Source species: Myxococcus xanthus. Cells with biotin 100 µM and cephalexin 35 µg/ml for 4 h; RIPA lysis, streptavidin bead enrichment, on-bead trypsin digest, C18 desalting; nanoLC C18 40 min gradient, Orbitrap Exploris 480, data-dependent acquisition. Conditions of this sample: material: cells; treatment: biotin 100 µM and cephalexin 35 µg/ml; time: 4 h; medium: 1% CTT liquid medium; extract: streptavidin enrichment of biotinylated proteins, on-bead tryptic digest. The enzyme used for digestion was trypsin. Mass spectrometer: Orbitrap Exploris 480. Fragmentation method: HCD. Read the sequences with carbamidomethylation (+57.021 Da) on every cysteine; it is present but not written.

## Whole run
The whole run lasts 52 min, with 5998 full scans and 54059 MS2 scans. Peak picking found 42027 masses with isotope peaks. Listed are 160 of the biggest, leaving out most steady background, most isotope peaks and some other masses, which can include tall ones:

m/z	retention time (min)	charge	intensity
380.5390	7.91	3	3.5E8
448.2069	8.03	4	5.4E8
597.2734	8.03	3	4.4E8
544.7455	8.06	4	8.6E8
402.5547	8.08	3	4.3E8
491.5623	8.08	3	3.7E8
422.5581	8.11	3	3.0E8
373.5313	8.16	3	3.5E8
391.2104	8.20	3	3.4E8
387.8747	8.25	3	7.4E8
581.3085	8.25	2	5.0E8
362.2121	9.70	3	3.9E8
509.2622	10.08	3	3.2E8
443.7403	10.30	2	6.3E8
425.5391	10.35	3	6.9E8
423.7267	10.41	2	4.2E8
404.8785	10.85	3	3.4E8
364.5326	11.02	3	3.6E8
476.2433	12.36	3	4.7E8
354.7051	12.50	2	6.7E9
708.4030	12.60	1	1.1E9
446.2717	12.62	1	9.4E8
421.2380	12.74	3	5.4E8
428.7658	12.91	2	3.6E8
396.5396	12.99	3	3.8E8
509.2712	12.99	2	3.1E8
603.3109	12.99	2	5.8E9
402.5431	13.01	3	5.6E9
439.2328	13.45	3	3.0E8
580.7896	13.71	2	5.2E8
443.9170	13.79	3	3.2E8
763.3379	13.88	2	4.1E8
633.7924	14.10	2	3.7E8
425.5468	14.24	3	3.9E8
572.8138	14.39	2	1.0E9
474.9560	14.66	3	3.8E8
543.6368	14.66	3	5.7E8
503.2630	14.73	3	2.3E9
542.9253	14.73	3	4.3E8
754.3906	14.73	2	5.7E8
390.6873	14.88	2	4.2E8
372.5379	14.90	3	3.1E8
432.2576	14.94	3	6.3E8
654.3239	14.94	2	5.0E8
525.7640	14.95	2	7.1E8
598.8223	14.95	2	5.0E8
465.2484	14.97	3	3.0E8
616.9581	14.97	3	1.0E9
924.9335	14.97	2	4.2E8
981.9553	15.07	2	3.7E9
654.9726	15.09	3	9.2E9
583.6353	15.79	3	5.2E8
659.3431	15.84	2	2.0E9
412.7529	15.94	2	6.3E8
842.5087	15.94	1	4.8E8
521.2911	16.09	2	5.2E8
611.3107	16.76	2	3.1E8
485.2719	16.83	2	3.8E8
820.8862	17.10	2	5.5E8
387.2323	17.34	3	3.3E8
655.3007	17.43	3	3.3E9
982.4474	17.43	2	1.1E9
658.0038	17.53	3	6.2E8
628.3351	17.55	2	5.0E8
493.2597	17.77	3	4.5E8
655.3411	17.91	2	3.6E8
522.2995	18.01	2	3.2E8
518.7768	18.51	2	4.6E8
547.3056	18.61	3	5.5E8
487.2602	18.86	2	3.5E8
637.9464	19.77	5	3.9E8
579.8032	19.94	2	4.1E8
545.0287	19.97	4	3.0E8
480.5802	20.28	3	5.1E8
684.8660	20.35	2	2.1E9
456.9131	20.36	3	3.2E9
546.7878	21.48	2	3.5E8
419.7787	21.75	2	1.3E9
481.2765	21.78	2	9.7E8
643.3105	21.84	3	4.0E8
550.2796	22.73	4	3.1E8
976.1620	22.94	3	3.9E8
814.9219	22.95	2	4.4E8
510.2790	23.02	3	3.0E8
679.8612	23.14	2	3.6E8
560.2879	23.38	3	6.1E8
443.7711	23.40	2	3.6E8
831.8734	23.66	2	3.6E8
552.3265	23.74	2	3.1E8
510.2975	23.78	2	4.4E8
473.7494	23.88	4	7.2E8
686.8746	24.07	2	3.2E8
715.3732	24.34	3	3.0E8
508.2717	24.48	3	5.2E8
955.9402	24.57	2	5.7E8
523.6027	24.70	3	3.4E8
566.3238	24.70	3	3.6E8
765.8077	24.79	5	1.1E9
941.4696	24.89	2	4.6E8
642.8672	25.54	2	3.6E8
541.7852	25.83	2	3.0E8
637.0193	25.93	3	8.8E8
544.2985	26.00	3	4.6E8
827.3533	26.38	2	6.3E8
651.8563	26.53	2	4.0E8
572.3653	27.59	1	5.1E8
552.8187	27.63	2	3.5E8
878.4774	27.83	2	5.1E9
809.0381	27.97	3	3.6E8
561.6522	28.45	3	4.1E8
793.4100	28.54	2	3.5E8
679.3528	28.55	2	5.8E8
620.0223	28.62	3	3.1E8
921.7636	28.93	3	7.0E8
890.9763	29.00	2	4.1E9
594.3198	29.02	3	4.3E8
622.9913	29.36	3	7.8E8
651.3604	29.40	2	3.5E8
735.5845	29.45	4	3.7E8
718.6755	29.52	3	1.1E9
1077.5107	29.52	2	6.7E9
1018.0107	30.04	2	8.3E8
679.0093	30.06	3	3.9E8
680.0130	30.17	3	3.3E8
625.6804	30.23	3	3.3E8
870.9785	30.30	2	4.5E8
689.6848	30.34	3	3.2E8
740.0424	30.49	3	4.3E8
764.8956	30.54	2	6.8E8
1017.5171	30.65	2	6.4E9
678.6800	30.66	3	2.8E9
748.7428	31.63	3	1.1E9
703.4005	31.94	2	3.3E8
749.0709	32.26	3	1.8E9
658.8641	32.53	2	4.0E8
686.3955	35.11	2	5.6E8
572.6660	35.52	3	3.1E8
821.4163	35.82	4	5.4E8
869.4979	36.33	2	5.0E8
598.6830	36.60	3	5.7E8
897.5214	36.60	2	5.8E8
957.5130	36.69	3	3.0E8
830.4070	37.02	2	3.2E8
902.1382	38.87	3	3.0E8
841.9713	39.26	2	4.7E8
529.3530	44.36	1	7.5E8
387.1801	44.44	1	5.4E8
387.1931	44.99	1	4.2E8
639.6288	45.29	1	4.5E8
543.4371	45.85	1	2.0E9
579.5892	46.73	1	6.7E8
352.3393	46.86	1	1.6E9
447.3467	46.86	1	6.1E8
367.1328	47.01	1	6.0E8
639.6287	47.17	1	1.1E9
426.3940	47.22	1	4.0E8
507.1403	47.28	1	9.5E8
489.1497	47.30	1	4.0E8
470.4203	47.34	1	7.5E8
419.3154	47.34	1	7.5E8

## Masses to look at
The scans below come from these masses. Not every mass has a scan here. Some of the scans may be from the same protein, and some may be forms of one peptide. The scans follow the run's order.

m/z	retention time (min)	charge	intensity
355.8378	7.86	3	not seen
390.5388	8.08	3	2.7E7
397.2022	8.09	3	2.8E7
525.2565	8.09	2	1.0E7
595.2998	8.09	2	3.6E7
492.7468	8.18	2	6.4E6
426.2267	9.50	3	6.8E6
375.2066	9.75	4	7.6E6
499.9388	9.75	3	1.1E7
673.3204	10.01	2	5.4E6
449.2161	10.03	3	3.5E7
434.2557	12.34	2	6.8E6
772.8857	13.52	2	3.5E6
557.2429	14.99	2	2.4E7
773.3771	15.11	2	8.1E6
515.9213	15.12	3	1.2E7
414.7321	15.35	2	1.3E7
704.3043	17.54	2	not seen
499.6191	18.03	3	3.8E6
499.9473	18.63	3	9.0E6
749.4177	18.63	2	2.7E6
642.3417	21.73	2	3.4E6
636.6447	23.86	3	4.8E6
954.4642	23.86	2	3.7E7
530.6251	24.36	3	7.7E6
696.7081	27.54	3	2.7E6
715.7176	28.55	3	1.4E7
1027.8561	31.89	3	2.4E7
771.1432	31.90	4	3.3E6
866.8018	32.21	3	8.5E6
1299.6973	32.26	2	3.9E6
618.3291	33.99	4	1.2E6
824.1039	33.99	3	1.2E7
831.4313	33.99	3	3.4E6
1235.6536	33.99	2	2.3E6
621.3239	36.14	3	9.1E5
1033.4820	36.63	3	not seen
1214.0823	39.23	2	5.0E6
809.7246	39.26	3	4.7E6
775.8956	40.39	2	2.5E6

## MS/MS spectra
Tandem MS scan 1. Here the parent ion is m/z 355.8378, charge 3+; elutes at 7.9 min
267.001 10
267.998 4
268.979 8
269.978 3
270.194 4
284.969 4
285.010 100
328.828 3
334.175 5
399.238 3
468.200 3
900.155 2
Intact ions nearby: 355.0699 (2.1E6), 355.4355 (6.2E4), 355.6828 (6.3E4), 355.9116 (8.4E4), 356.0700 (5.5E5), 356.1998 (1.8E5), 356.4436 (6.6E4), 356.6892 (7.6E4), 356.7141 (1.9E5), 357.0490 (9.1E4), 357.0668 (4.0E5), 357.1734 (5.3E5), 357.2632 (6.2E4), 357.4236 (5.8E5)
Interpretation: RIENSGM(+15.99)DK
Confidence in the match: 0.90
Fragment assignments:
b(2)+: 270.194
b(3)+: 399.238

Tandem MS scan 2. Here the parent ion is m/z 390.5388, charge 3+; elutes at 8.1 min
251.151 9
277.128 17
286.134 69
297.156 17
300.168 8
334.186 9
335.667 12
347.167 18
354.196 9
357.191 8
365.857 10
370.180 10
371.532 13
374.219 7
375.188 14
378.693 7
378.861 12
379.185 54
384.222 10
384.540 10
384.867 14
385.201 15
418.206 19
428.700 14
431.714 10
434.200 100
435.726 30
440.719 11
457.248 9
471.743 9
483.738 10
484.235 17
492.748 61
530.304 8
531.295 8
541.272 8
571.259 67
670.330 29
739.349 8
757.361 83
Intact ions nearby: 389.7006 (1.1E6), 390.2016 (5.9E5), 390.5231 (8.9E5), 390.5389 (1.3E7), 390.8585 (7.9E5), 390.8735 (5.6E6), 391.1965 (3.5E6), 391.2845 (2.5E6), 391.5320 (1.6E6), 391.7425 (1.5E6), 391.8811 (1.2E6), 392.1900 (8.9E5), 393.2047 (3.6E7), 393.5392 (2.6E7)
Interpretation: GKNISVHSGDR
Confidence in the match: 0.99
Fragment assignments:
y(4)+: 434.200
y(7)+: 757.361
y(5)++: 286.134
y(5)+: 571.259
y(9)++: 492.748
y(7)++: 379.185
y(8)++: 435.726
y(6)+: 670.330
y(3)+: 347.167
y(5)-H2O++: 277.128
y(9)-NH3++: 484.235
prec-NH3+++ 13C: 385.201
prec-NH3+++: 384.867
y(10)+++: 371.532
y(6)++: 335.667
prec-H2O+++: 384.540
y(7)-H2O++: 370.180
y(9)-H2O++: 483.738
b(3)+: 300.168
y(7)-H2O+: 739.349

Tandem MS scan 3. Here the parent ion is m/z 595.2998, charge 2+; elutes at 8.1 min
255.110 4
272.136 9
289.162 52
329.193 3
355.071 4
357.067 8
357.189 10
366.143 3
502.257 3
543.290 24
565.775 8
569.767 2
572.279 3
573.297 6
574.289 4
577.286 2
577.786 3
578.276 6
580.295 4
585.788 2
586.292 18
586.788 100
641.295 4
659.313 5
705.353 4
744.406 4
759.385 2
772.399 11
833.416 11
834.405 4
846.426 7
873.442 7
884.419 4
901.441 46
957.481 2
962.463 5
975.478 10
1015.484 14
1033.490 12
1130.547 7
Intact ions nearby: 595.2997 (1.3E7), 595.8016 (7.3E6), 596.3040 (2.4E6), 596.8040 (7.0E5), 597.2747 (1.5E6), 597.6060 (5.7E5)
Interpretation: RAEQSSLENR
Confidence in the match: 0.99
Fragment assignments:
prec-NH3++: 586.788
y(2)+: 289.162
b(8)+: 901.441
prec-H2O++: 586.292
b(9)+: 1015.484
y(9)+: 1033.490
b(7)+: 772.399
y(7)+: 833.416
b(3)+: 357.189
y(2)-NH3+: 272.136
a(8)+: 873.442
b(6)+: 659.313
y(8)+: 962.463
y(6)+: 705.353
a(7)+: 744.406
b(8)-NH3+: 884.419
b(6)-H2O+: 641.295
b(5)+: 572.279
a(3)+: 329.193

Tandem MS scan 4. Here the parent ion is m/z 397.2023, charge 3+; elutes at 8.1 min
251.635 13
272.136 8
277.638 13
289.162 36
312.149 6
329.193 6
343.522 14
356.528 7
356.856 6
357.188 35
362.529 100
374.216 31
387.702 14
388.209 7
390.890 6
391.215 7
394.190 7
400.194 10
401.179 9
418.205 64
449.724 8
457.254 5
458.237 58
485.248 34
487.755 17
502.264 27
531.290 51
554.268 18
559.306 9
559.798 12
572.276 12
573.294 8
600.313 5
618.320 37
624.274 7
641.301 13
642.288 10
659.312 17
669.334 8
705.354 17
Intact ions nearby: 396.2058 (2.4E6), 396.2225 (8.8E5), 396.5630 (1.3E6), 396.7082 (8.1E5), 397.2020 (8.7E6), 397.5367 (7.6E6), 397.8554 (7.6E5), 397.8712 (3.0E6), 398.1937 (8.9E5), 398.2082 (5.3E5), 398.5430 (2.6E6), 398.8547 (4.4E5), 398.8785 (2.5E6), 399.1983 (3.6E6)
Same neutral mass as scan 3, in a different charge state and at about the same time. Recurring here: that scan's b(3)+, b(5)+, b(6)+, y(2)+ and y(6)+.
Interpretation: RAEQSSLENR
Confidence in the match: 0.99
Fragment assignments:
y(3)+: 418.205
y(4)+: 531.290
y(5)+: 618.320
y(2)+: 289.162
b(3)+: 357.188
b(4)+: 485.248
b(5)-H2O+: 554.268
y(6)+: 705.354
b(6)+: 659.312
b(6)-H2O+: 641.301
b(5)-H2O++: 277.638
b(5)+: 572.276
y(3)-H2O+: 400.194
b(6)-NH3+: 642.288
y(3)-NH3+: 401.179
y(2)-NH3+: 272.136
a(3)+: 329.193
y(5)-H2O+: 600.313
a(4)+: 457.254

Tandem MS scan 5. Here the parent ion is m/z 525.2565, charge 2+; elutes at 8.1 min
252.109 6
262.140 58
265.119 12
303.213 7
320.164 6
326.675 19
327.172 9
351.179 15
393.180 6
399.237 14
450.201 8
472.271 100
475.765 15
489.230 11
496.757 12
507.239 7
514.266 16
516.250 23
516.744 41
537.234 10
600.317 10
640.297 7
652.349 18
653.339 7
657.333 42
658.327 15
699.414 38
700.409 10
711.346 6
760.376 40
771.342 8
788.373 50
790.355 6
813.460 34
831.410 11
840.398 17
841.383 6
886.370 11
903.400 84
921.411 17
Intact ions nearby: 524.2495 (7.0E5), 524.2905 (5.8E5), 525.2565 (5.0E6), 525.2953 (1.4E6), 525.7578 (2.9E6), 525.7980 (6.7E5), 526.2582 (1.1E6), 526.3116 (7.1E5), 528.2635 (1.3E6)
Interpretation: RIENSGMDK
Confidence in the match: 0.99
Fragment assignments:
b(8)+: 903.400
y(2)+: 262.140
b(7)+: 788.373
b(6)+: 657.333
prec-NH3++: 516.744
a(7)+: 760.376
prec-H2O++: 516.250
b(3)+: 399.237
b(8)-NH3+: 886.370
y(5)+: 537.234
y(4)+: 450.201
b(7)-NH3+: 771.342
b(6)-H2O++: 320.164
y(3)+: 393.180

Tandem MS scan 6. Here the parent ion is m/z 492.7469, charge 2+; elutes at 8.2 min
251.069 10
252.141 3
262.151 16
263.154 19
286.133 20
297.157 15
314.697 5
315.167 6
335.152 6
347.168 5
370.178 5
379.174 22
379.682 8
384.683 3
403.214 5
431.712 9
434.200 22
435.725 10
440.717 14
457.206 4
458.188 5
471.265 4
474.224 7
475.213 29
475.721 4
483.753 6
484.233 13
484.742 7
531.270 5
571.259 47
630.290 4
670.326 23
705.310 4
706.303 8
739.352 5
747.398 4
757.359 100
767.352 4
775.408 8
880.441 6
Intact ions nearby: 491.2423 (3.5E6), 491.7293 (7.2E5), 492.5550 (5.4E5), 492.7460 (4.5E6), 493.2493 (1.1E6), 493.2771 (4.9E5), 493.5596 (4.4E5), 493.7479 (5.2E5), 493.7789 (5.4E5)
Relative to scan 2, the neutral mass is about 185.12 Da lighter. The peaks in common include scan 2's y(3)+, y(4)+, y(5)+, y(5)++, y(6)+, y(7)+ and y(8)++.
Interpretation: NISVHSGDR
Confidence in the match: 0.99
Fragment assignments:
y(7)+: 757.359
y(5)+: 571.259
y(6)+: 670.326
y(4)+: 434.200
y(5)++: 286.133
b(3)-H2O+: 297.157
prec-NH3++: 484.233
y(8)++: 435.725
b(3)+: 315.167
y(3)+: 347.168
y(7)-H2O+: 739.352
y(7)-H2O++: 370.178

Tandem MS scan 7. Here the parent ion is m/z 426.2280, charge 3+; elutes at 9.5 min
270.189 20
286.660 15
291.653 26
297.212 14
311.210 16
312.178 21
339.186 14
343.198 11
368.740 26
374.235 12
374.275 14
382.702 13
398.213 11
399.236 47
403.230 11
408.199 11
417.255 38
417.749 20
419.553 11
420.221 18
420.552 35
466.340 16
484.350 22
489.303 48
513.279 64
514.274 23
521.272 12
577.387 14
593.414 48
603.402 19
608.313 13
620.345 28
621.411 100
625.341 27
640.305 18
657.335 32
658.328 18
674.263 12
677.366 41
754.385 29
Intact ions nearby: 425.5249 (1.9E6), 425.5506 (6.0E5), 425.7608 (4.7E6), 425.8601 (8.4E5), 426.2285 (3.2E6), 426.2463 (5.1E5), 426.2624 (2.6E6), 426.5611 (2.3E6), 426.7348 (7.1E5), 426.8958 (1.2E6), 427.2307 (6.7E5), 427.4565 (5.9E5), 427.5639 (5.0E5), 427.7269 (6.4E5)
Relative to scan 5, the neutral mass is about 227.16 Da heavier. Shared peaks include scan 5's b(3)+ and b(6)+. Moved by the same mass: scan 5's y(2)+ to 489.303 (y(4)+ here), y(3)+ to 620.345 (y(5)+ here), y(4)+ to 677.366 (y(6)+ here).
Interpretation: RIENSGMDKVK
Confidence in the match: 0.99
Fragment assignments:
b(4)+: 513.279
y(4)+: 489.303
b(3)+: 399.236
y(6)+: 677.366
prec-NH3+++: 420.552
b(6)+: 657.335
y(5)+: 620.345
b(5)-H2O++: 291.653
b(2)+: 270.189
b(6)-NH3+: 640.305
prec-H2O+++: 420.221
y(3)+: 374.275
y(6)++: 339.186
y(7)++: 382.702
DKV internal: 343.198

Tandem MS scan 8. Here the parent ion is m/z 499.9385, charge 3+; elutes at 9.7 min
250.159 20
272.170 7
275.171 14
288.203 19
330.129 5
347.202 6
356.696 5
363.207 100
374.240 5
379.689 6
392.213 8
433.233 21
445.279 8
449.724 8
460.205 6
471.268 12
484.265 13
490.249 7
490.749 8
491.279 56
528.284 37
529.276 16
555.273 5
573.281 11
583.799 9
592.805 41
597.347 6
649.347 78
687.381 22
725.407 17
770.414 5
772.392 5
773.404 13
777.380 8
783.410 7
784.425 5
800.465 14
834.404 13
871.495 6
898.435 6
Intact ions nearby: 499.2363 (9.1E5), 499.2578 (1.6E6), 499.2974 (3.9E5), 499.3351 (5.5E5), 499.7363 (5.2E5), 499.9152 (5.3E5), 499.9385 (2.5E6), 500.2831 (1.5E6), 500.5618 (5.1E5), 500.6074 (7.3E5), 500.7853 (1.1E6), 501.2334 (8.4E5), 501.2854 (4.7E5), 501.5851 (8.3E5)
Interpretation: TVIESKDPEARPR
Confidence in the match: 0.99
Fragment assignments:
y(6)++: 363.207
y(11)++: 649.347
y(10)++: 592.805
y(9)++: 528.284
y(11)+++: 433.233
y(4)++: 250.159
y(6)+: 725.407
b(7)+: 773.404
y(10)-H2O++: 583.799
y(2)+: 272.170
ESKD internal: 460.205
Probably mixed in: QAINQAVGAK/2 at m/z 500.28, with y(3)+ 275.171, y(4)+ 374.240, y(5)+ 445.279, y(7)+ 687.381, y(8)+ 800.465, y(9)+ 871.495

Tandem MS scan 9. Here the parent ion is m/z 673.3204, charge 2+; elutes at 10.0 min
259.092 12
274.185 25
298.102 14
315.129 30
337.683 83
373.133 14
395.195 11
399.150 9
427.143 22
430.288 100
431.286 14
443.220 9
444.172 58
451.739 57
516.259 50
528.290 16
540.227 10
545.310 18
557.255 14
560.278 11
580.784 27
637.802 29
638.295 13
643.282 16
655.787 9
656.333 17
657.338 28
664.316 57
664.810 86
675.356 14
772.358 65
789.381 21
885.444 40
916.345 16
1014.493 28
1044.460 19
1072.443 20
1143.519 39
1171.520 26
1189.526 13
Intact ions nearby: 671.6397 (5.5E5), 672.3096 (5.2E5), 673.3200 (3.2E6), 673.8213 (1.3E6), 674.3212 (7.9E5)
Interpretation: ANEEIDEDRVR
Confidence in the match: 0.99
Fragment assignments:
y(3)+: 430.288
prec-NH3++: 664.810
y(5)++: 337.683
y(6)-NH3+: 772.358
b(4)+: 444.172
y(7)++: 451.739
prec-H2O++: 664.316
y(8)++: 516.259
y(7)-NH3+: 885.444
y(9)-NH3+: 1143.519
b(3)+: 315.129
y(10)++: 637.802
y(8)-NH3+: 1014.493
y(5)-NH3+: 657.338
y(9)++: 580.784
b(10)+: 1171.520
y(2)+: 274.185
b(4)-NH3+: 427.143
y(6)+: 789.381
b(9)+: 1072.443
a(9)+: 1044.460
y(4)+: 545.310
b(8)+: 916.345
y(4)-NH3+: 528.290
b(5)+: 557.255
NEE internal: 373.133
b(3)-NH3+: 298.102
EE internal: 259.092
y(6)++: 395.195
b(5)-NH3+: 540.227
y(7)-NH3++: 443.220

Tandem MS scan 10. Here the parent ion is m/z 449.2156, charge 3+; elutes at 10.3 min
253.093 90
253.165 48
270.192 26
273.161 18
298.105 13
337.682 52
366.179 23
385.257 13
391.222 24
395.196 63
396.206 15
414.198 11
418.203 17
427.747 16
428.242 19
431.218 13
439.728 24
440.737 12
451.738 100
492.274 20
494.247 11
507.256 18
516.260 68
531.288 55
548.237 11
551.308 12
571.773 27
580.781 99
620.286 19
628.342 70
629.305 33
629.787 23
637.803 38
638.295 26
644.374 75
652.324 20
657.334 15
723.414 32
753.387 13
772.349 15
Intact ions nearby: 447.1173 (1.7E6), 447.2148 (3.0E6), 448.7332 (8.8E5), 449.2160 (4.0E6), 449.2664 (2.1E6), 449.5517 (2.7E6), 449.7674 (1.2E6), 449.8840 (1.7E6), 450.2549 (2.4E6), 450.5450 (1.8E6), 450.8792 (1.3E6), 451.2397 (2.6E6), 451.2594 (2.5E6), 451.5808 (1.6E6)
Same neutral mass as scan 9, in a different charge state and at about the same time. Shared peaks include scan 9's y(5)++, y(6)++, y(7)++, y(8)++, y(9)++ and y(10)++.
Interpretation: ANEEIDEDRVR
Confidence in the match: 0.99
Fragment assignments:
y(7)++: 451.738
y(9)++: 580.781
y(8)++: 516.260
y(6)++: 395.196
y(5)++: 337.682
y(10)++: 637.803
y(9)-H2O++: 571.773
y(8)-H2O++: 507.256
y(4)++: 273.161
y(5)-NH3+: 657.334
b(3)-NH3+: 298.105
Probably mixed in: DHLINER/2 at m/z 448.73, with b(2)+ 253.093, b(3)+ 366.179, y(3)+ 418.203, y(4)+ 531.288, y(5)+ 644.374

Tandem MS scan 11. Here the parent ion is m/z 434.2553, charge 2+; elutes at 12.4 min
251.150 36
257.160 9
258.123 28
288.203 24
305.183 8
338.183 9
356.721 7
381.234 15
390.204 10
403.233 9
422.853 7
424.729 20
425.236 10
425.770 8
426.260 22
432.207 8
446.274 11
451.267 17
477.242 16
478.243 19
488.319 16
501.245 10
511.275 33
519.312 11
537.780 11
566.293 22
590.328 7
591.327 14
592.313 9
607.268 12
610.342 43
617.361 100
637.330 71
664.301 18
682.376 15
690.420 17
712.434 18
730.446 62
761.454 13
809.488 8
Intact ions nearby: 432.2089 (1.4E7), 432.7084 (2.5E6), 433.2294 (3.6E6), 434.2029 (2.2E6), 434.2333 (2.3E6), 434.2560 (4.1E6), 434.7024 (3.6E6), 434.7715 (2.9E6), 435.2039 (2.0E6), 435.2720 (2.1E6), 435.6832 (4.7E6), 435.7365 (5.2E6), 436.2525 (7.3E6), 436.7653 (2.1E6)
Interpretation: HIETIVR
Confidence in the match: 0.95
Fragment assignments:
y(5)+: 617.361
y(6)+: 730.446
b(2)+: 251.150
y(6)-H2O+: 712.434
y(4)+: 488.319
y(2)-NH3+: 257.160
y(6)-H2O++: 356.721

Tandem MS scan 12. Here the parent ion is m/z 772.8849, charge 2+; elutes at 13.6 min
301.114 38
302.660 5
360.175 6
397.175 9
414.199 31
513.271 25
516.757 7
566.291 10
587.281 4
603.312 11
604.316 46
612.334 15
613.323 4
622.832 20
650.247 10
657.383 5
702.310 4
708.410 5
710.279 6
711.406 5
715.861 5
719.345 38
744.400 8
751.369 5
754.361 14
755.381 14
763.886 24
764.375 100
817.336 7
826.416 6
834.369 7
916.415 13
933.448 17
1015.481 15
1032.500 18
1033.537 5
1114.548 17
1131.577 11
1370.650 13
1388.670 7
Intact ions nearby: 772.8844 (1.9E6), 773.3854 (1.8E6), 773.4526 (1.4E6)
Interpretation: NGEIVVVDDSGRER
Confidence in the match: 0.99
Fragment assignments:
prec-NH3++: 764.375
y(5)+: 604.316
b(3)+: 301.114
y(6)+: 719.345
b(4)+: 414.199
b(5)+: 513.271
prec-H2O++: 763.886
y(11)++: 622.832
y(9)+: 1032.500
y(8)+: 933.448
y(10)-NH3+: 1114.548
y(9)-NH3+: 1015.481
b(6)+: 612.334
b(13)+: 1370.650
y(8)-NH3+: 916.415
y(10)+: 1131.577
y(10)++: 566.291
b(4)-NH3+: 397.175
y(7)-NH3+: 817.336
y(9)++: 516.757
y(7)+: 834.369
b(7)+: 711.406
y(13)++: 715.861
y(6)-NH3+: 702.310
y(5)-NH3+: 587.281

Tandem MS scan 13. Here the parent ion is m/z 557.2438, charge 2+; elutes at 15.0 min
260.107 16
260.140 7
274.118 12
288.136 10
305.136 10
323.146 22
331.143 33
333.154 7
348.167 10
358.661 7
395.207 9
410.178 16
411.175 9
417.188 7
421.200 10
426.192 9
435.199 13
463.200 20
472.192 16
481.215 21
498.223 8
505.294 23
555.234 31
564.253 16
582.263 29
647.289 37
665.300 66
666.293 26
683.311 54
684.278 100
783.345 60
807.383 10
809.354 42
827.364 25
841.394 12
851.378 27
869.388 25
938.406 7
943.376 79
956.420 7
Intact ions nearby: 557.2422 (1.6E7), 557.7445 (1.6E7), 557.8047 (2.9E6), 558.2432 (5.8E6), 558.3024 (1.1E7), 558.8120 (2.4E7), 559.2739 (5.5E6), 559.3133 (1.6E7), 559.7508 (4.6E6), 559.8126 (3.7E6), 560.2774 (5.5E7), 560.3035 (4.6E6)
Interpretation: GICVECYGR
Confidence in the match: 0.99
Fragment assignments:
y(5)+: 684.278
y(7)+: 943.376
y(6)+: 783.345
b(3)+: 331.143
y(4)+: 555.234
y(7)++: 472.192
y(3)+: 395.207

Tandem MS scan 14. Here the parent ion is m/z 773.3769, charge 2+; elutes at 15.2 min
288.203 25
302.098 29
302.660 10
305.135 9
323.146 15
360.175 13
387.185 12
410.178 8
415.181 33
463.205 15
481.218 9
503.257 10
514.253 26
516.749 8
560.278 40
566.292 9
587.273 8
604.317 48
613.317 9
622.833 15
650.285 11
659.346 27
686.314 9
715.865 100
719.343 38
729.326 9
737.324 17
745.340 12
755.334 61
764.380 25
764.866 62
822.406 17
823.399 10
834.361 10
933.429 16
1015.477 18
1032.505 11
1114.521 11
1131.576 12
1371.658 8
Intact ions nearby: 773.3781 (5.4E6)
Relative to scan 12, the neutral mass is about 0.98 Da heavier. Shared peaks include that scan's y(7)+, y(8)+, y(9)+, y(9)++, y(10)+, y(10)++, y(11)++ and y(13)++. Moved by the same mass: scan 12's b(3)+ to 302.098, b(4)+ to 415.181, b(5)+ to 514.253, b(6)+ to 613.317.
Interpretation: N(+0.98)GEIVVVDDSGRER
Confidence in the match: 0.99
Fragment assignments:
y(13)++: 715.865
prec-NH3++: 764.866
y(5)+: 604.317
y(6)+: 719.343
b(4)+: 415.181
b(3)+: 302.098
b(5)+: 514.253
prec-H2O++: 764.380
y(9)-NH3+: 1015.477
y(8)+: 933.429
y(11)++: 622.833
y(10)+: 1131.576
a(4)+: 387.185
y(9)+: 1032.505
y(7)+: 834.361
b(13)++: 686.314
y(10)++: 566.292
b(6)+: 613.317
y(9)++: 516.749

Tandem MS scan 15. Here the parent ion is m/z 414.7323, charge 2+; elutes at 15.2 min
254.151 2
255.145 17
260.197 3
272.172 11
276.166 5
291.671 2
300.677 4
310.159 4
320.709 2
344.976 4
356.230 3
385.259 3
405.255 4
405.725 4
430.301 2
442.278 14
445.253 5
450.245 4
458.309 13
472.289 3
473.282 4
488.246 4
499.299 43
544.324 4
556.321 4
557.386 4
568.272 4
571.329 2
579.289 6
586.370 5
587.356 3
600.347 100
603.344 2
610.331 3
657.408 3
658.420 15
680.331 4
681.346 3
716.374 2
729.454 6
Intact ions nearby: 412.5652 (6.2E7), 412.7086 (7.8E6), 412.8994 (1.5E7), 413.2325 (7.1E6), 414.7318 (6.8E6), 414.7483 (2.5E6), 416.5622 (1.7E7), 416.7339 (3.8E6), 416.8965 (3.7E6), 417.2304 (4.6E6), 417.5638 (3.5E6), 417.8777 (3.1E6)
Interpretation: DITGGLPR
Confidence in the match: 0.99
Fragment assignments:
y(6)+: 600.347
y(5)+: 499.299
y(2)-NH3+: 255.145
y(4)+: 442.278
y(2)+: 272.172
prec-H2O++: 405.725
y(6)++: 300.677
y(3)+: 385.259
y(6)-H2O++: 291.671

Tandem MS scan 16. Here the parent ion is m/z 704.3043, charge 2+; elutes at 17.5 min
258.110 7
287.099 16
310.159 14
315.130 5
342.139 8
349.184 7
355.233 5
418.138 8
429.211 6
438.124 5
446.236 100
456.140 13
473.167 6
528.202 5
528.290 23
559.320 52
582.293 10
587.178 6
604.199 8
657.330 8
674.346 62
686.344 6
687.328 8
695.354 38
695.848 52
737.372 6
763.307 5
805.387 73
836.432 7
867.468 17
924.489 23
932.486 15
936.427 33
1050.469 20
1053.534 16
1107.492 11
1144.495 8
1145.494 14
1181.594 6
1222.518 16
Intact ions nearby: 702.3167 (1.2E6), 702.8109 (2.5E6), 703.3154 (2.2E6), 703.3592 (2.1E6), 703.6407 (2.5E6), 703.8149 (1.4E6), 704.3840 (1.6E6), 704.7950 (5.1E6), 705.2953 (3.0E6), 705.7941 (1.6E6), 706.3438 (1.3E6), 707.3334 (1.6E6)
Interpretation: DANGNMMDLPSSR
Confidence in the match: 0.99
Fragment assignments:
y(4)+: 446.236
y(7)+: 805.387
y(6)+: 674.346
y(5)+: 559.320
y(8)+: 936.427
y(9)+: 1050.469
y(10)+: 1107.492
y(3)+: 349.184
y(4)-NH3+: 429.211
Probably mixed in: LLQEGPLEPQQR/2 at m/z 704.38, with b(3)+ 355.233, y(4)+ 528.290, y(5)+ 657.330, y(7)+ 867.468, y(8)+ 924.489, y(9)+ 1053.534, y(10)+ 1181.594

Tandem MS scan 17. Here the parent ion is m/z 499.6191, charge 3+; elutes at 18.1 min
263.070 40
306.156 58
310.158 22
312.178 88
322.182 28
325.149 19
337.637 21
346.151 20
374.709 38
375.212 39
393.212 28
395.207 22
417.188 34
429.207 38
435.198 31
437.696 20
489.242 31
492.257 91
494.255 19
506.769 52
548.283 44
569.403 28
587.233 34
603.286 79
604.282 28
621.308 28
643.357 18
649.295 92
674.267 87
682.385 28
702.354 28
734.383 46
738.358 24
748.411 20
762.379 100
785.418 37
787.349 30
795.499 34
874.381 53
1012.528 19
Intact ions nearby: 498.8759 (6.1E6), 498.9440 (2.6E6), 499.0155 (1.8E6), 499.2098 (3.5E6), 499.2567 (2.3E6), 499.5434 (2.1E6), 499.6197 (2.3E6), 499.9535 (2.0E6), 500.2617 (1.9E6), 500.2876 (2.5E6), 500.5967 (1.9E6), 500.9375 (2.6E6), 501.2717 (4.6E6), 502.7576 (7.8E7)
Interpretation: KLIITPEVNGEQR
Confidence in the match: 0.90
Fragment assignments:
y(5)+: 603.286
b(7)+: 795.499
y(4)+: 489.242
y(6)+: 702.354
b(5)+: 569.403
Probably mixed in: DM(+15.99)MNLSLSCDHR/3 at m/z 498.88, with b(2)+ 263.070, y(2)+ 312.178, y(4)+ 587.233, y(5)+ 674.267, y(6)+ 787.349, y(7)+ 874.381

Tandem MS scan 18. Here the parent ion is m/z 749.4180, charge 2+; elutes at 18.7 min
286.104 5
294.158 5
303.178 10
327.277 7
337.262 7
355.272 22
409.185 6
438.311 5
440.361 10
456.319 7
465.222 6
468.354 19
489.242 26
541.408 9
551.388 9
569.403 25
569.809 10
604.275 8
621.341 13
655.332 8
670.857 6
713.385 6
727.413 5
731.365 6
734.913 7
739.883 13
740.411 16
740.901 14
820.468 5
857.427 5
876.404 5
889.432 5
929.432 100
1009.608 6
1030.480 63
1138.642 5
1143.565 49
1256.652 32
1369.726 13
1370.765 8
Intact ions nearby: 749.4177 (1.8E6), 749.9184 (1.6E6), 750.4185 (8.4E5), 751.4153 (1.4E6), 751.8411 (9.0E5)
Compared with scan 17, this peptide measures about 0.99 Da heavier. Shared peaks include scan 17's b(5)+ and y(4)+. Shifted by that mass: scan 17's y(5)+ to 604.275.
Interpretation: KLIITPEVN(+0.98)GEQR
Confidence in the match: 0.99
Fragment assignments:
y(8)+: 929.432
y(9)+: 1030.480
y(10)+: 1143.565
y(11)+: 1256.652
y(4)+: 489.242
b(5)+: 569.403
b(3)+: 355.272
b(4)+: 468.354
prec-H2O++: 740.411
prec-NH3++: 740.901
y(12)+: 1369.726
a(4)+: 440.361
y(2)+: 303.178
a(5)+: 541.408
b(5)-H2O+: 551.388
y(5)+: 604.275
b(3)-H2O+: 337.262
a(3)+: 327.277
y(8)++: 465.222
b(9)+: 1009.608

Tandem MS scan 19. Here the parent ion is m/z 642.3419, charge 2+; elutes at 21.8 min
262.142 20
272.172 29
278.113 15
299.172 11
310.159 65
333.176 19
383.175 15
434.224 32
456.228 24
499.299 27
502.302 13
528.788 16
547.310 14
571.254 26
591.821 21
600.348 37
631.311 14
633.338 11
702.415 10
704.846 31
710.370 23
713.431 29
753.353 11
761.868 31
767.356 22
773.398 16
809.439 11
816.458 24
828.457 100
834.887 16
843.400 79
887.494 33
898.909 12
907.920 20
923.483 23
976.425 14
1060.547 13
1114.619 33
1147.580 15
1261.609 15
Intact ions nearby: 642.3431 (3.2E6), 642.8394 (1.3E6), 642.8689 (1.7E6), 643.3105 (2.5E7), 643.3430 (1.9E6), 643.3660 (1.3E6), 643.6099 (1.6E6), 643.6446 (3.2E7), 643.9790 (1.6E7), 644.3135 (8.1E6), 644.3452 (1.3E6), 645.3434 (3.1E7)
Relative to scan 15, the neutral mass is about 455.22 Da heavier. Shared peaks include that scan's y(2)+, y(5)+ and y(6)+.
Interpretation: TK(+226.08)DITGGLPR
Confidence in the match: 0.90
Fragment assignments:
y(8)+: 828.457
y(6)+: 600.348
y(7)+: 713.431
y(2)+: 272.172
y(5)+: 499.299
b(3)+: 571.254
b(2)+: 456.228
y(9)++: 591.821
prec-H2O++: 633.338

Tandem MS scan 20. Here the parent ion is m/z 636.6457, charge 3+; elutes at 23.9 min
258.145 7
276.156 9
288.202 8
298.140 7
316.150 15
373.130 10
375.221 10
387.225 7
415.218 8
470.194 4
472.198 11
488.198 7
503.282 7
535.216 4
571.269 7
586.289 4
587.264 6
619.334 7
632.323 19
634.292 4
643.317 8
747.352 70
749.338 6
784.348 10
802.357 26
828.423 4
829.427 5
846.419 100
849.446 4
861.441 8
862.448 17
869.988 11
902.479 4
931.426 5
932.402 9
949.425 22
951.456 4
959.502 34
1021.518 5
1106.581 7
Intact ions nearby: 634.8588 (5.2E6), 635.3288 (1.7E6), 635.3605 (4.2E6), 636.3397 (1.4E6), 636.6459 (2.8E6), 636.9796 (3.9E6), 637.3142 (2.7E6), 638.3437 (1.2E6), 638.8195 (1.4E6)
Interpretation: VTDVGDTNFLVDEQVEK
Confidence in the match: 0.99
Fragment assignments:
y(7)+: 846.419
y(6)+: 747.352
y(8)+: 959.502
b(8)+: 802.357
b(9)+: 949.425
y(5)+: 632.323
b(3)+: 316.150
b(8)-H2O+: 784.348
y(3)+: 375.221
y(2)+: 276.156
b(9)-NH3+: 932.402
b(4)+: 415.218
y(4)+: 503.282
y(9)+: 1106.581
a(4)+: 387.225
b(3)-H2O+: 298.140
y(2)-H2O+: 258.145
b(6)+: 587.264

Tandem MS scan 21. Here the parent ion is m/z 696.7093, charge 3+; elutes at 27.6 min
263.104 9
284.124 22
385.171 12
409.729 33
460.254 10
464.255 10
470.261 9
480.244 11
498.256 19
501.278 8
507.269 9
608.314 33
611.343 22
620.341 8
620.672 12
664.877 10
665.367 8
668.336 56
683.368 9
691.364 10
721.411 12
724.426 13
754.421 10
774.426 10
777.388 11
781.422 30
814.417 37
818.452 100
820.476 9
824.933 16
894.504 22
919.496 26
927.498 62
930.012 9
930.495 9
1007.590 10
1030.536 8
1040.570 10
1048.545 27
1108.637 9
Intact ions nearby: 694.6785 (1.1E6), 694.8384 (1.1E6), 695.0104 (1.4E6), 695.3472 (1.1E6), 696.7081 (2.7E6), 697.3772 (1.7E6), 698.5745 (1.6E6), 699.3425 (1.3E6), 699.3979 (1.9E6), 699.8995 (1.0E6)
Interpretation: LMAKPSGEIIETPITANFR
Confidence in the match: 0.90
Fragment assignments:
y(7)+: 818.452
b(9)+: 927.498
b(7)-NH3+: 668.336
b(8)+: 814.417
y(7)++: 409.729
y(5)+: 608.314
y(9)+: 1048.545
y(8)+: 919.496
b(10)+: 1040.570
b(9)++: 464.255
y(8)++: 460.254
y(4)+: 507.269
y(9)-H2O+: 1030.536

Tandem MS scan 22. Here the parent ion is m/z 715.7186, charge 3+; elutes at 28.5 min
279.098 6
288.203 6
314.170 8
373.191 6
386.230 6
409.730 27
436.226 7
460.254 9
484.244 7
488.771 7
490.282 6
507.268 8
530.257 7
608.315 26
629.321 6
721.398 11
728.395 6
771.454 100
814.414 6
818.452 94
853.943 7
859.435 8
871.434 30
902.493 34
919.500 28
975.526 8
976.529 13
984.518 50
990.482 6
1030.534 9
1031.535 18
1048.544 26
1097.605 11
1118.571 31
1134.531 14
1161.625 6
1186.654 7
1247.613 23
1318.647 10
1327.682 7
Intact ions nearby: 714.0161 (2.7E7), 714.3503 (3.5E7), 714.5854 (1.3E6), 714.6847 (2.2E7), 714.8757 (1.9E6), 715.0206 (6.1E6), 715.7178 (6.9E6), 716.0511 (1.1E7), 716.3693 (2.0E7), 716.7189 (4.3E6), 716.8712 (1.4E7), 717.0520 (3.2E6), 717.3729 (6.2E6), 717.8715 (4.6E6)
Relative to scan 21, this peptide measures about 57.03 Da heavier. The peaks in common include scan 21's y(4)+, y(5)+, y(7)+, y(7)++, y(8)+, y(8)++ and y(9)+. Moved by the same mass: scan 21's b(8)+ to 871.434 (b(9)+ here), b(9)+ to 984.518 (b(10)+ here), b(10)+ to 1097.605 (b(11)+ here).
Interpretation: GLMAKPSGEIIETPITANFR
Confidence in the match: 0.99
Fragment assignments:
y(7)+: 818.452
b(10)+: 984.518
b(9)+: 871.434
y(8)+: 919.500
y(7)++: 409.730
y(9)+: 1048.544
y(5)+: 608.315
b(11)+: 1097.605
y(6)+: 721.398
y(8)++: 460.254
y(9)-H2O+: 1030.534
y(4)+: 507.268
y(3)+: 436.226
b(13)+: 1327.682
PSGEI internal: 484.244
y(15)-NH3++: 814.414
b(4)+: 373.191
y(10)+: 1161.625
Probably mixed in: IAESEMPALMAIR/2 at m/z 716.37, with y(2)+ 288.203, b(3)+ 314.170, y(4)+ 490.282, y(7)+ 771.454, y(8)+ 902.493, y(9)+ 1031.535, y(10)+ 1118.571, y(11)+ 1247.613, y(12)+ 1318.647

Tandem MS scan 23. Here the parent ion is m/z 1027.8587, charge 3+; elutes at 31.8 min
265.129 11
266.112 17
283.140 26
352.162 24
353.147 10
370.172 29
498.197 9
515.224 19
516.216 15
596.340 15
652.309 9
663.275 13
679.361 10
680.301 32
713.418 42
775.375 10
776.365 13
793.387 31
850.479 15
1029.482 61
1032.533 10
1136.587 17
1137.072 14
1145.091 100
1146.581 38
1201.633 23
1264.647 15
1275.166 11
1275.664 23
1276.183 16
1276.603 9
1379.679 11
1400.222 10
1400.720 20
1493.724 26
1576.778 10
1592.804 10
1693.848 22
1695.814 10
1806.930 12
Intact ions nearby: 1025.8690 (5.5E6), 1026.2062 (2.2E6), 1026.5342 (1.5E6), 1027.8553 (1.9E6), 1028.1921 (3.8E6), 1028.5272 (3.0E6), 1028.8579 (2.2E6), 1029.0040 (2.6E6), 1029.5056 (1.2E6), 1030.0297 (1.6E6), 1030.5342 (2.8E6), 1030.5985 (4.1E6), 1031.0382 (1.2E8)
Interpretation: NPASYFLPQGSIITVNDGDEIHPGEVIAK
Confidence in the match: 0.99
Fragment assignments:
y(22)++: 1145.091
y(7)+: 713.418
b(6)+: 680.301
b(7)+: 793.387
b(4)+: 370.172
y(14)+: 1493.724
b(3)+: 283.140
b(4)-H2O+: 352.162
y(23)++: 1201.633
y(24)++ 13C: 1275.664
y(16)+: 1693.848
y(26)++ 13C: 1400.720
b(5)-H2O+: 515.224
y(22)-NH3++: 1136.587
b(3)-NH3+: 266.112
y(12)+: 1264.647
y(8)+: 850.479
PQGSII internal: 596.340
b(7)-NH3+: 776.365
b(6)-NH3+: 663.275
y(17)+: 1806.930
y(24)++: 1275.166
y(13)+: 1379.679
b(3)-H2O+: 265.129
b(4)-NH3+: 353.147
y(15)+: 1592.804
b(7)-H2O+: 775.375
y(20)++: 1032.533
y(26)++: 1400.222
a(6)+: 652.309

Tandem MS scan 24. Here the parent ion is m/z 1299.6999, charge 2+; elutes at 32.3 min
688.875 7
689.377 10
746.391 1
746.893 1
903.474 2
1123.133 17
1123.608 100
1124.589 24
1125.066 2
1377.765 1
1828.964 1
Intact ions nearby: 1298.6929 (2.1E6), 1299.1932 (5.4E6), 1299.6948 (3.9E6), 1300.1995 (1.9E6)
Interpretation: KVSVGEAVGVIAAQSIGEPGTQLTMR
Confidence in the match: 0.60
Could also be: something else, 0.40
Fragment assignments:
y(8)+: 903.474
y(18)+: 1828.964

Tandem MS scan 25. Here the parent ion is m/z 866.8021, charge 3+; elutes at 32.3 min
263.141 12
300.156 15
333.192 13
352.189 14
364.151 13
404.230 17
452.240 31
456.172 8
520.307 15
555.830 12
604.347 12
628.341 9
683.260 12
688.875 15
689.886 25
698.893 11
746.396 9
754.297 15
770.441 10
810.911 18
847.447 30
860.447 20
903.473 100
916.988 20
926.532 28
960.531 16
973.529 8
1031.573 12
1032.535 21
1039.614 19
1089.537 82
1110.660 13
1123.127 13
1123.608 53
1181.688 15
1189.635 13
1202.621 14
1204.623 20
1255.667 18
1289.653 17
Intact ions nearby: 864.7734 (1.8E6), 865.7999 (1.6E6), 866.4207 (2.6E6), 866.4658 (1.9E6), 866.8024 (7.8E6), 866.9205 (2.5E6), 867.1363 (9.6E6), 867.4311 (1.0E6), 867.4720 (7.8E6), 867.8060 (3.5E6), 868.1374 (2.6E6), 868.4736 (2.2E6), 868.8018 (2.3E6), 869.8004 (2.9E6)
Interpretation: KVSVGEAVGVIAAQSIGEPGTQLTMR
Confidence in the match: 0.90
Fragment assignments:
y(8)+: 903.473
y(10)+: 1089.537
y(8)++: 452.240
b(10)+: 926.532
b(15)-H2O++: 689.886
b(20)-NH3++: 916.988
b(11)+: 1039.614
y(12)+: 1289.653
b(11)++: 520.307
b(13)+: 1181.688
EAV internal: 300.156
y(11)+: 1202.621
b(12)+: 1110.660
b(12)++: 555.830
b(15)++: 698.893
b(8)+: 770.441

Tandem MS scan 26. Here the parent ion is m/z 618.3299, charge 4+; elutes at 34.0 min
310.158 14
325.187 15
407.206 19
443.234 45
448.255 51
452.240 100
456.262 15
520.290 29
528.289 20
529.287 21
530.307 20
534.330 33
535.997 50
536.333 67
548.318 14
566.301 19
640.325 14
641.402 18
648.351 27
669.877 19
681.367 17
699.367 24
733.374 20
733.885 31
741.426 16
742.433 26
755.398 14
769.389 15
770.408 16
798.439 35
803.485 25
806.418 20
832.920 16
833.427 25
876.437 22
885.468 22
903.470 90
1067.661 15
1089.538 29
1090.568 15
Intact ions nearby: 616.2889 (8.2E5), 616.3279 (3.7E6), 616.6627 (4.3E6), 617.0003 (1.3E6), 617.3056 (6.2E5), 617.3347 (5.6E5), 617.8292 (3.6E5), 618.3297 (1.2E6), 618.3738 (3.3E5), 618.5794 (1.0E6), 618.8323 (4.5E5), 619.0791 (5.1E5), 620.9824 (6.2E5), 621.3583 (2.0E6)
Compared with scan 25, the neutral mass is about 128.09 Da lighter. Recurring here: that scan's y(8)+, y(8)++ and y(10)+. Shifted by that mass: scan 25's b(10)+ to 798.439 (b(9)+ here).
Interpretation: VSVGEAVGVIAAQSIGEPGTQLTMR
Confidence in the match: 0.90
Fragment assignments:
y(8)++: 452.240
y(8)+: 903.470
y(8)-H2O++: 443.234
b(9)+: 798.439
y(4)+: 520.290
y(10)+: 1089.538
y(5)+: 648.351
b(8)+: 699.367
y(8)-H2O+: 885.468
y(7)+: 806.418
y(3)+: 407.206
b(4)-H2O+: 325.187

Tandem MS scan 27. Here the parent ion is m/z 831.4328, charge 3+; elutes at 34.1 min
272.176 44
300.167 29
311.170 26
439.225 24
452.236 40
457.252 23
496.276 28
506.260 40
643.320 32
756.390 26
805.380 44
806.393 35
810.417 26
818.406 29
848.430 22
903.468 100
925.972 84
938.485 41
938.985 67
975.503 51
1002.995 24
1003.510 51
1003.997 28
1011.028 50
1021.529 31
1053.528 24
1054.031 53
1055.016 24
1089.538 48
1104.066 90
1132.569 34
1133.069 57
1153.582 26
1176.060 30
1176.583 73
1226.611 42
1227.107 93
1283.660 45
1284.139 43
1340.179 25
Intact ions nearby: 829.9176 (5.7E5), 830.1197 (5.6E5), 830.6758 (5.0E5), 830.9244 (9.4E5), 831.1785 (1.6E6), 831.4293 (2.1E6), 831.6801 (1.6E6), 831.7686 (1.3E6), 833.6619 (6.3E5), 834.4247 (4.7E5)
Interpretation: VSVGEAVGVIAAQSIGEPGTQLTMR plus a sodium ion in place of a proton (+21.982 Da), site not determined
Confidence in the match: 0.40
Could also be: something else, 0.60
Fragment assignments:
y(8)+: 903.468
y(22)++: 1104.066
y(18)++: 925.972
y(19)++: 975.503
y(20)++: 1011.028
y(8)++: 452.236
y(23)++: 1153.582

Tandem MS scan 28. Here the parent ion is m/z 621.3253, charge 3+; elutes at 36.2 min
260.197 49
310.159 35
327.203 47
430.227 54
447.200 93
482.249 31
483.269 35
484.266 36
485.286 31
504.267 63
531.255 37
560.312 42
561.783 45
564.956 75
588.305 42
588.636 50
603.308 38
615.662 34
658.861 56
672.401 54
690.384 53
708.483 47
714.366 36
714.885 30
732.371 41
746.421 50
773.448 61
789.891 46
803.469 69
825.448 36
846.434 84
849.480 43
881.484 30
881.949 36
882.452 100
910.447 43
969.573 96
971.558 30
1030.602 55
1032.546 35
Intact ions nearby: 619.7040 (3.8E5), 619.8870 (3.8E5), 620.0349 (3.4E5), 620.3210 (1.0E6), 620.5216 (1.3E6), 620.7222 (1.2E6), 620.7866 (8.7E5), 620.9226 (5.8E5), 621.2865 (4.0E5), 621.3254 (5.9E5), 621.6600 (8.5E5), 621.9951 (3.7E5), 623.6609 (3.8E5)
Interpretation: VALDDILDPVTGEVLVR with a calcium ion in place of two protons (+37.947 Da); the site is not settled
Confidence in the match: 0.90
Fragment assignments:
y(9)+: 969.573
y(15)++: 846.434
y(7)+: 773.448
y(6)+: 672.401
y(16)+++ 13C: 588.636
y(14)++: 789.891
y(10)++: 561.783
y(16)+++: 588.305
y(13)++: 732.371
y(16)++: 881.949
y(9)++: 485.286

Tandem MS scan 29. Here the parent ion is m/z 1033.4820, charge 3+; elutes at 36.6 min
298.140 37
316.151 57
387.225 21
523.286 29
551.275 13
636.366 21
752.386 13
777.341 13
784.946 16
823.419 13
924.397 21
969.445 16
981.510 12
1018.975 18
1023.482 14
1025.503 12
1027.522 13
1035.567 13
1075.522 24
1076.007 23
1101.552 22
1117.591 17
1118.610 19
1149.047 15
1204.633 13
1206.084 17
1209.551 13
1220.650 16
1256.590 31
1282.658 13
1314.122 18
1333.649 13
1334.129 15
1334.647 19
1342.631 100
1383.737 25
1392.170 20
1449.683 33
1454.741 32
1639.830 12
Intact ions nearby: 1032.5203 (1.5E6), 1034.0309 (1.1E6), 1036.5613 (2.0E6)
Interpretation: VTDVGDTNFLVDEQVEKWVFEEENEK
Confidence in the match: 0.99
Fragment assignments:
y(22)++: 1342.631
b(3)+: 316.151
b(3)-H2O+: 298.140
y(24)++: 1449.683
y(20)++: 1256.590
y(17)++: 1075.522
y(7)+: 924.397
y(23)++: 1392.170
y(16)++: 1018.975
y(21)++: 1314.122
y(19)++: 1206.084
y(15)++: 969.445
y(22)-NH3++: 1334.129
y(18)++: 1149.047
y(8)+: 1023.482
y(6)+: 777.341
y(9)+: 1209.551
y(22)-H2O++: 1333.649

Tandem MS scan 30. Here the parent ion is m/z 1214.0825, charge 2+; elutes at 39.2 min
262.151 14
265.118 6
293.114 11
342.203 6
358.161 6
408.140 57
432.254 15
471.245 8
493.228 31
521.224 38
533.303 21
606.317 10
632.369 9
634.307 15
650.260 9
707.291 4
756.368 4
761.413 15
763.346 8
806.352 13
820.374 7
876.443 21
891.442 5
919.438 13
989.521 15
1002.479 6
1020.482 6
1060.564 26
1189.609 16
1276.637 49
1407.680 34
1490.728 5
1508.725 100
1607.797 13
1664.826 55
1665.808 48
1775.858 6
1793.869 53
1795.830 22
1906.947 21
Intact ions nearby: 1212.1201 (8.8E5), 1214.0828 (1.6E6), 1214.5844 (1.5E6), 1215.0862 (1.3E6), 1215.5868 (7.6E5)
Interpretation: YEDIIEGVTMSEALDEVTGLSR
Confidence in the match: 0.99
Fragment assignments:
y(14)+: 1508.725
b(3)+: 408.140
y(16)+: 1664.826
y(17)+: 1793.869
y(12)+: 1276.637
b(4)+: 521.224
y(13)+: 1407.680
a(4)+: 493.228
y(10)+: 1060.564
y(5)+: 533.303
y(18)+: 1906.947
y(8)+: 876.443
y(11)+: 1189.609
b(5)+: 634.307
y(4)+: 432.254
y(9)+: 989.521
y(7)+: 761.413
y(2)+: 262.151
y(15)+: 1607.797
b(8)+: 919.438
b(2)+: 293.114
a(5)+: 606.317
y(6)+: 632.369
EDII internal: 471.245
b(6)+: 763.346
b(7)+: 820.374
DII internal: 342.203
y(17)-H2O+: 1775.858
a(2)+: 265.118
b(9)-H2O+: 1002.479
EDI internal: 358.161
b(9)+: 1020.482
a(8)+: 891.442
y(14)-H2O+: 1490.728

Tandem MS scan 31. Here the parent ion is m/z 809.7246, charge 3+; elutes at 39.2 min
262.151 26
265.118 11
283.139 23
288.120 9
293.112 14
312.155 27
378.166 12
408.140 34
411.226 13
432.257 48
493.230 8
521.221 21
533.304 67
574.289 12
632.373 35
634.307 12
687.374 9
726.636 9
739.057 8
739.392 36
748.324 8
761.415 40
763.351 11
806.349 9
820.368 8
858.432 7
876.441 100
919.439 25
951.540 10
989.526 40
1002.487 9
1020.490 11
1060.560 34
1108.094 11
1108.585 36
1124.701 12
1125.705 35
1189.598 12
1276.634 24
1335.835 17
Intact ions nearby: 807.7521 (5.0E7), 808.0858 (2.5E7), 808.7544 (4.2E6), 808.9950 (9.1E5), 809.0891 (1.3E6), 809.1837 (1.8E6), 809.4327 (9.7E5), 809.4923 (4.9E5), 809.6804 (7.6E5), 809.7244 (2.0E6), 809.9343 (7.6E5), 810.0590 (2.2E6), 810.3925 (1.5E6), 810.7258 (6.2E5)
Same neutral mass as scan 30, at another charge and at about the same time. The peaks in common include that scan's y(5)+, y(6)+, y(7)+, y(8)+, y(9)+, y(10)+, y(11)+ and y(12)+.
Interpretation: YEDIIEGVTMSEALDEVTGLSR
Confidence in the match: 0.99
Fragment assignments:
y(8)+: 876.441
y(5)+: 533.304
y(4)+: 432.257
y(7)+: 761.415
y(9)+: 989.526
y(6)+: 632.373
b(3)+: 408.140
y(10)+: 1060.560
y(2)+: 262.151
b(8)+: 919.439
y(12)+: 1276.634
b(4)+: 521.221
b(2)+: 293.112
y(11)+: 1189.598
b(5)+: 634.307
b(9)+: 1020.490
a(2)+: 265.118
b(6)+: 763.351
b(9)-H2O+: 1002.487
SEA internal: 288.120
a(4)+: 493.230
b(7)+: 820.368
y(8)-H2O+: 858.432

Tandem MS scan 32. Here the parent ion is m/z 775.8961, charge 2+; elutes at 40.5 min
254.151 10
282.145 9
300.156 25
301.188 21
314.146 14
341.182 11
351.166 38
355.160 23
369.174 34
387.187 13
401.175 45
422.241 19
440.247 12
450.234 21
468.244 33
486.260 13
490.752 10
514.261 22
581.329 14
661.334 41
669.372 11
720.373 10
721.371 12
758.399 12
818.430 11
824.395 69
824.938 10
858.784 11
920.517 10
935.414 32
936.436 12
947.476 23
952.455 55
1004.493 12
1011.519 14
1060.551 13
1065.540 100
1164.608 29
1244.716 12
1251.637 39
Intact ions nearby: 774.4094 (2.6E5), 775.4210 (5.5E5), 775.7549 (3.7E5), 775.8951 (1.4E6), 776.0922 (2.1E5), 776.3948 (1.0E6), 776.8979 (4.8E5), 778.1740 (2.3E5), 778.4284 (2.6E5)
Interpretation: EGLSVLQYFISTHG
Confidence in the match: 0.99
Fragment assignments:
y(9)+: 1065.540
y(7)+: 824.395
y(8)+: 952.455
y(4)+: 401.175
y(6)+: 661.334
y(11)+: 1251.637
b(4)-H2O+: 369.174
b(5)-H2O+: 468.244
y(8)-NH3+: 935.414
y(10)+: 1164.608
b(3)+: 300.156
y(5)+: 514.261
y(3)+: 314.146
b(6)-H2O+: 581.329
b(5)+: 486.260
b(4)+: 387.187
b(3)-H2O+: 282.145

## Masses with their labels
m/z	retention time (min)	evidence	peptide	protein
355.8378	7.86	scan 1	RIENSGM(+15.99)DK	rpoC
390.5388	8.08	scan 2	GKNISVHSGDR	rpoC
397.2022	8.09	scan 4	RAEQSSLENR	rpoC
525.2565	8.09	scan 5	RIENSGMDK	rpoC
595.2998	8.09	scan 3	RAEQSSLENR	rpoC
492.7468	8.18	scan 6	NISVHSGDR	rpoC
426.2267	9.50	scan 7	RIENSGMDKVK	rpoC
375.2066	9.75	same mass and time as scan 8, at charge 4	TVIESKDPEARPR	rpoC
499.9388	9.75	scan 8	TVIESKDPEARPR	rpoC
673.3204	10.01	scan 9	ANEEIDEDRVR	rpoC
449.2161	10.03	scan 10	ANEEIDEDRVR	rpoC
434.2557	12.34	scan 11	HIETIVR	rpoC
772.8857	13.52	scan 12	NGEIVVVDDSGRER	rpoC
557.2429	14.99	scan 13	GICVECYGR	rpoC
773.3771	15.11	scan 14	N(+0.98)GEIVVVDDSGRER	rpoC
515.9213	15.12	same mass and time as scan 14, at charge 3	N(+0.98)GEIVVVDDSGRER	rpoC
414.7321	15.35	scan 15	DITGGLPR	rpoC
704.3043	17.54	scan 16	DANGNMMDLPSSR	rpoC
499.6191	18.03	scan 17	KLIITPEVNGEQR	rpoC
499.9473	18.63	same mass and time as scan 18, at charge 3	KLIITPEVN(+0.98)GEQR	rpoC
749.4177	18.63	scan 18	KLIITPEVN(+0.98)GEQR	rpoC
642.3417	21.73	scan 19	TK(+226.08)DITGGLPR	rpoC
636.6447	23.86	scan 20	VTDVGDTNFLVDEQVEK	rpoC
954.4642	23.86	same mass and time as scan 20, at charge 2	VTDVGDTNFLVDEQVEK	rpoC
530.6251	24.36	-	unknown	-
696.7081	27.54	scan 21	LMAKPSGEIIETPITANFR	rpoC
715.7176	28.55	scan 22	GLMAKPSGEIIETPITANFR	rpoC
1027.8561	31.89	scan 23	NPASYFLPQGSIITVNDGDEIHPGEVIAK	rpoC
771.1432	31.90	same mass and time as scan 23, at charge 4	NPASYFLPQGSIITVNDGDEIHPGEVIAK	rpoC
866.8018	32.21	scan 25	KVSVGEAVGVIAAQSIGEPGTQLTMR	rpoC
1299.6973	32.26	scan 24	KVSVGEAVGVIAAQSIGEPGTQLTMR (uncertain)	rpoC, if the peptide is right
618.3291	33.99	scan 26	VSVGEAVGVIAAQSIGEPGTQLTMR	rpoC
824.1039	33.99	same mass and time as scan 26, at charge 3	VSVGEAVGVIAAQSIGEPGTQLTMR	rpoC
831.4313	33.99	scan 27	VSVGEAVGVIAAQSIGEPGTQLTMR and a sodium ion in place of a proton (+21.982 Da), position not fixed by the fragments (only a guess)	rpoC, if the peptide is right
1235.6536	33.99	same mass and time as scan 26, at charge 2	VSVGEAVGVIAAQSIGEPGTQLTMR	rpoC
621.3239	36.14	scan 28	VALDDILDPVTGEVLVR, carrying a calcium ion in place of two protons (+37.947 Da) at an undetermined site	rpoC
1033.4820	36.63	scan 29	VTDVGDTNFLVDEQVEKWVFEEENEK	rpoC
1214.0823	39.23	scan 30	YEDIIEGVTMSEALDEVTGLSR	rpoC
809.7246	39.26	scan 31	YEDIIEGVTMSEALDEVTGLSR	rpoC
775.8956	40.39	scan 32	EGLSVLQYFISTHG	rpoC

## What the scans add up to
- Scans 1, 2, 3, 4, 5, 6, 7, 8, 9, 10, 11, 12, 13, 14, 15, 16, 17, 18, 19, 20, 21, 22, 23, 25, 26, 28, 29, 30, 31 and 32: 24 peptides of DNA-directed RNA polymerase subunit beta' (rpoC, Q1D7U2). These scans cover residues 736-769, 834-872, 884-892, 899-924, 935-944, 970-983, 1028-1049, 1051-1063, 1068-1109, 1117-1126, 1160-1172, 1184-1194, 1243-1249 and 1257-1282 of its 1403 residues. Scans 24 and 27 may belong here too.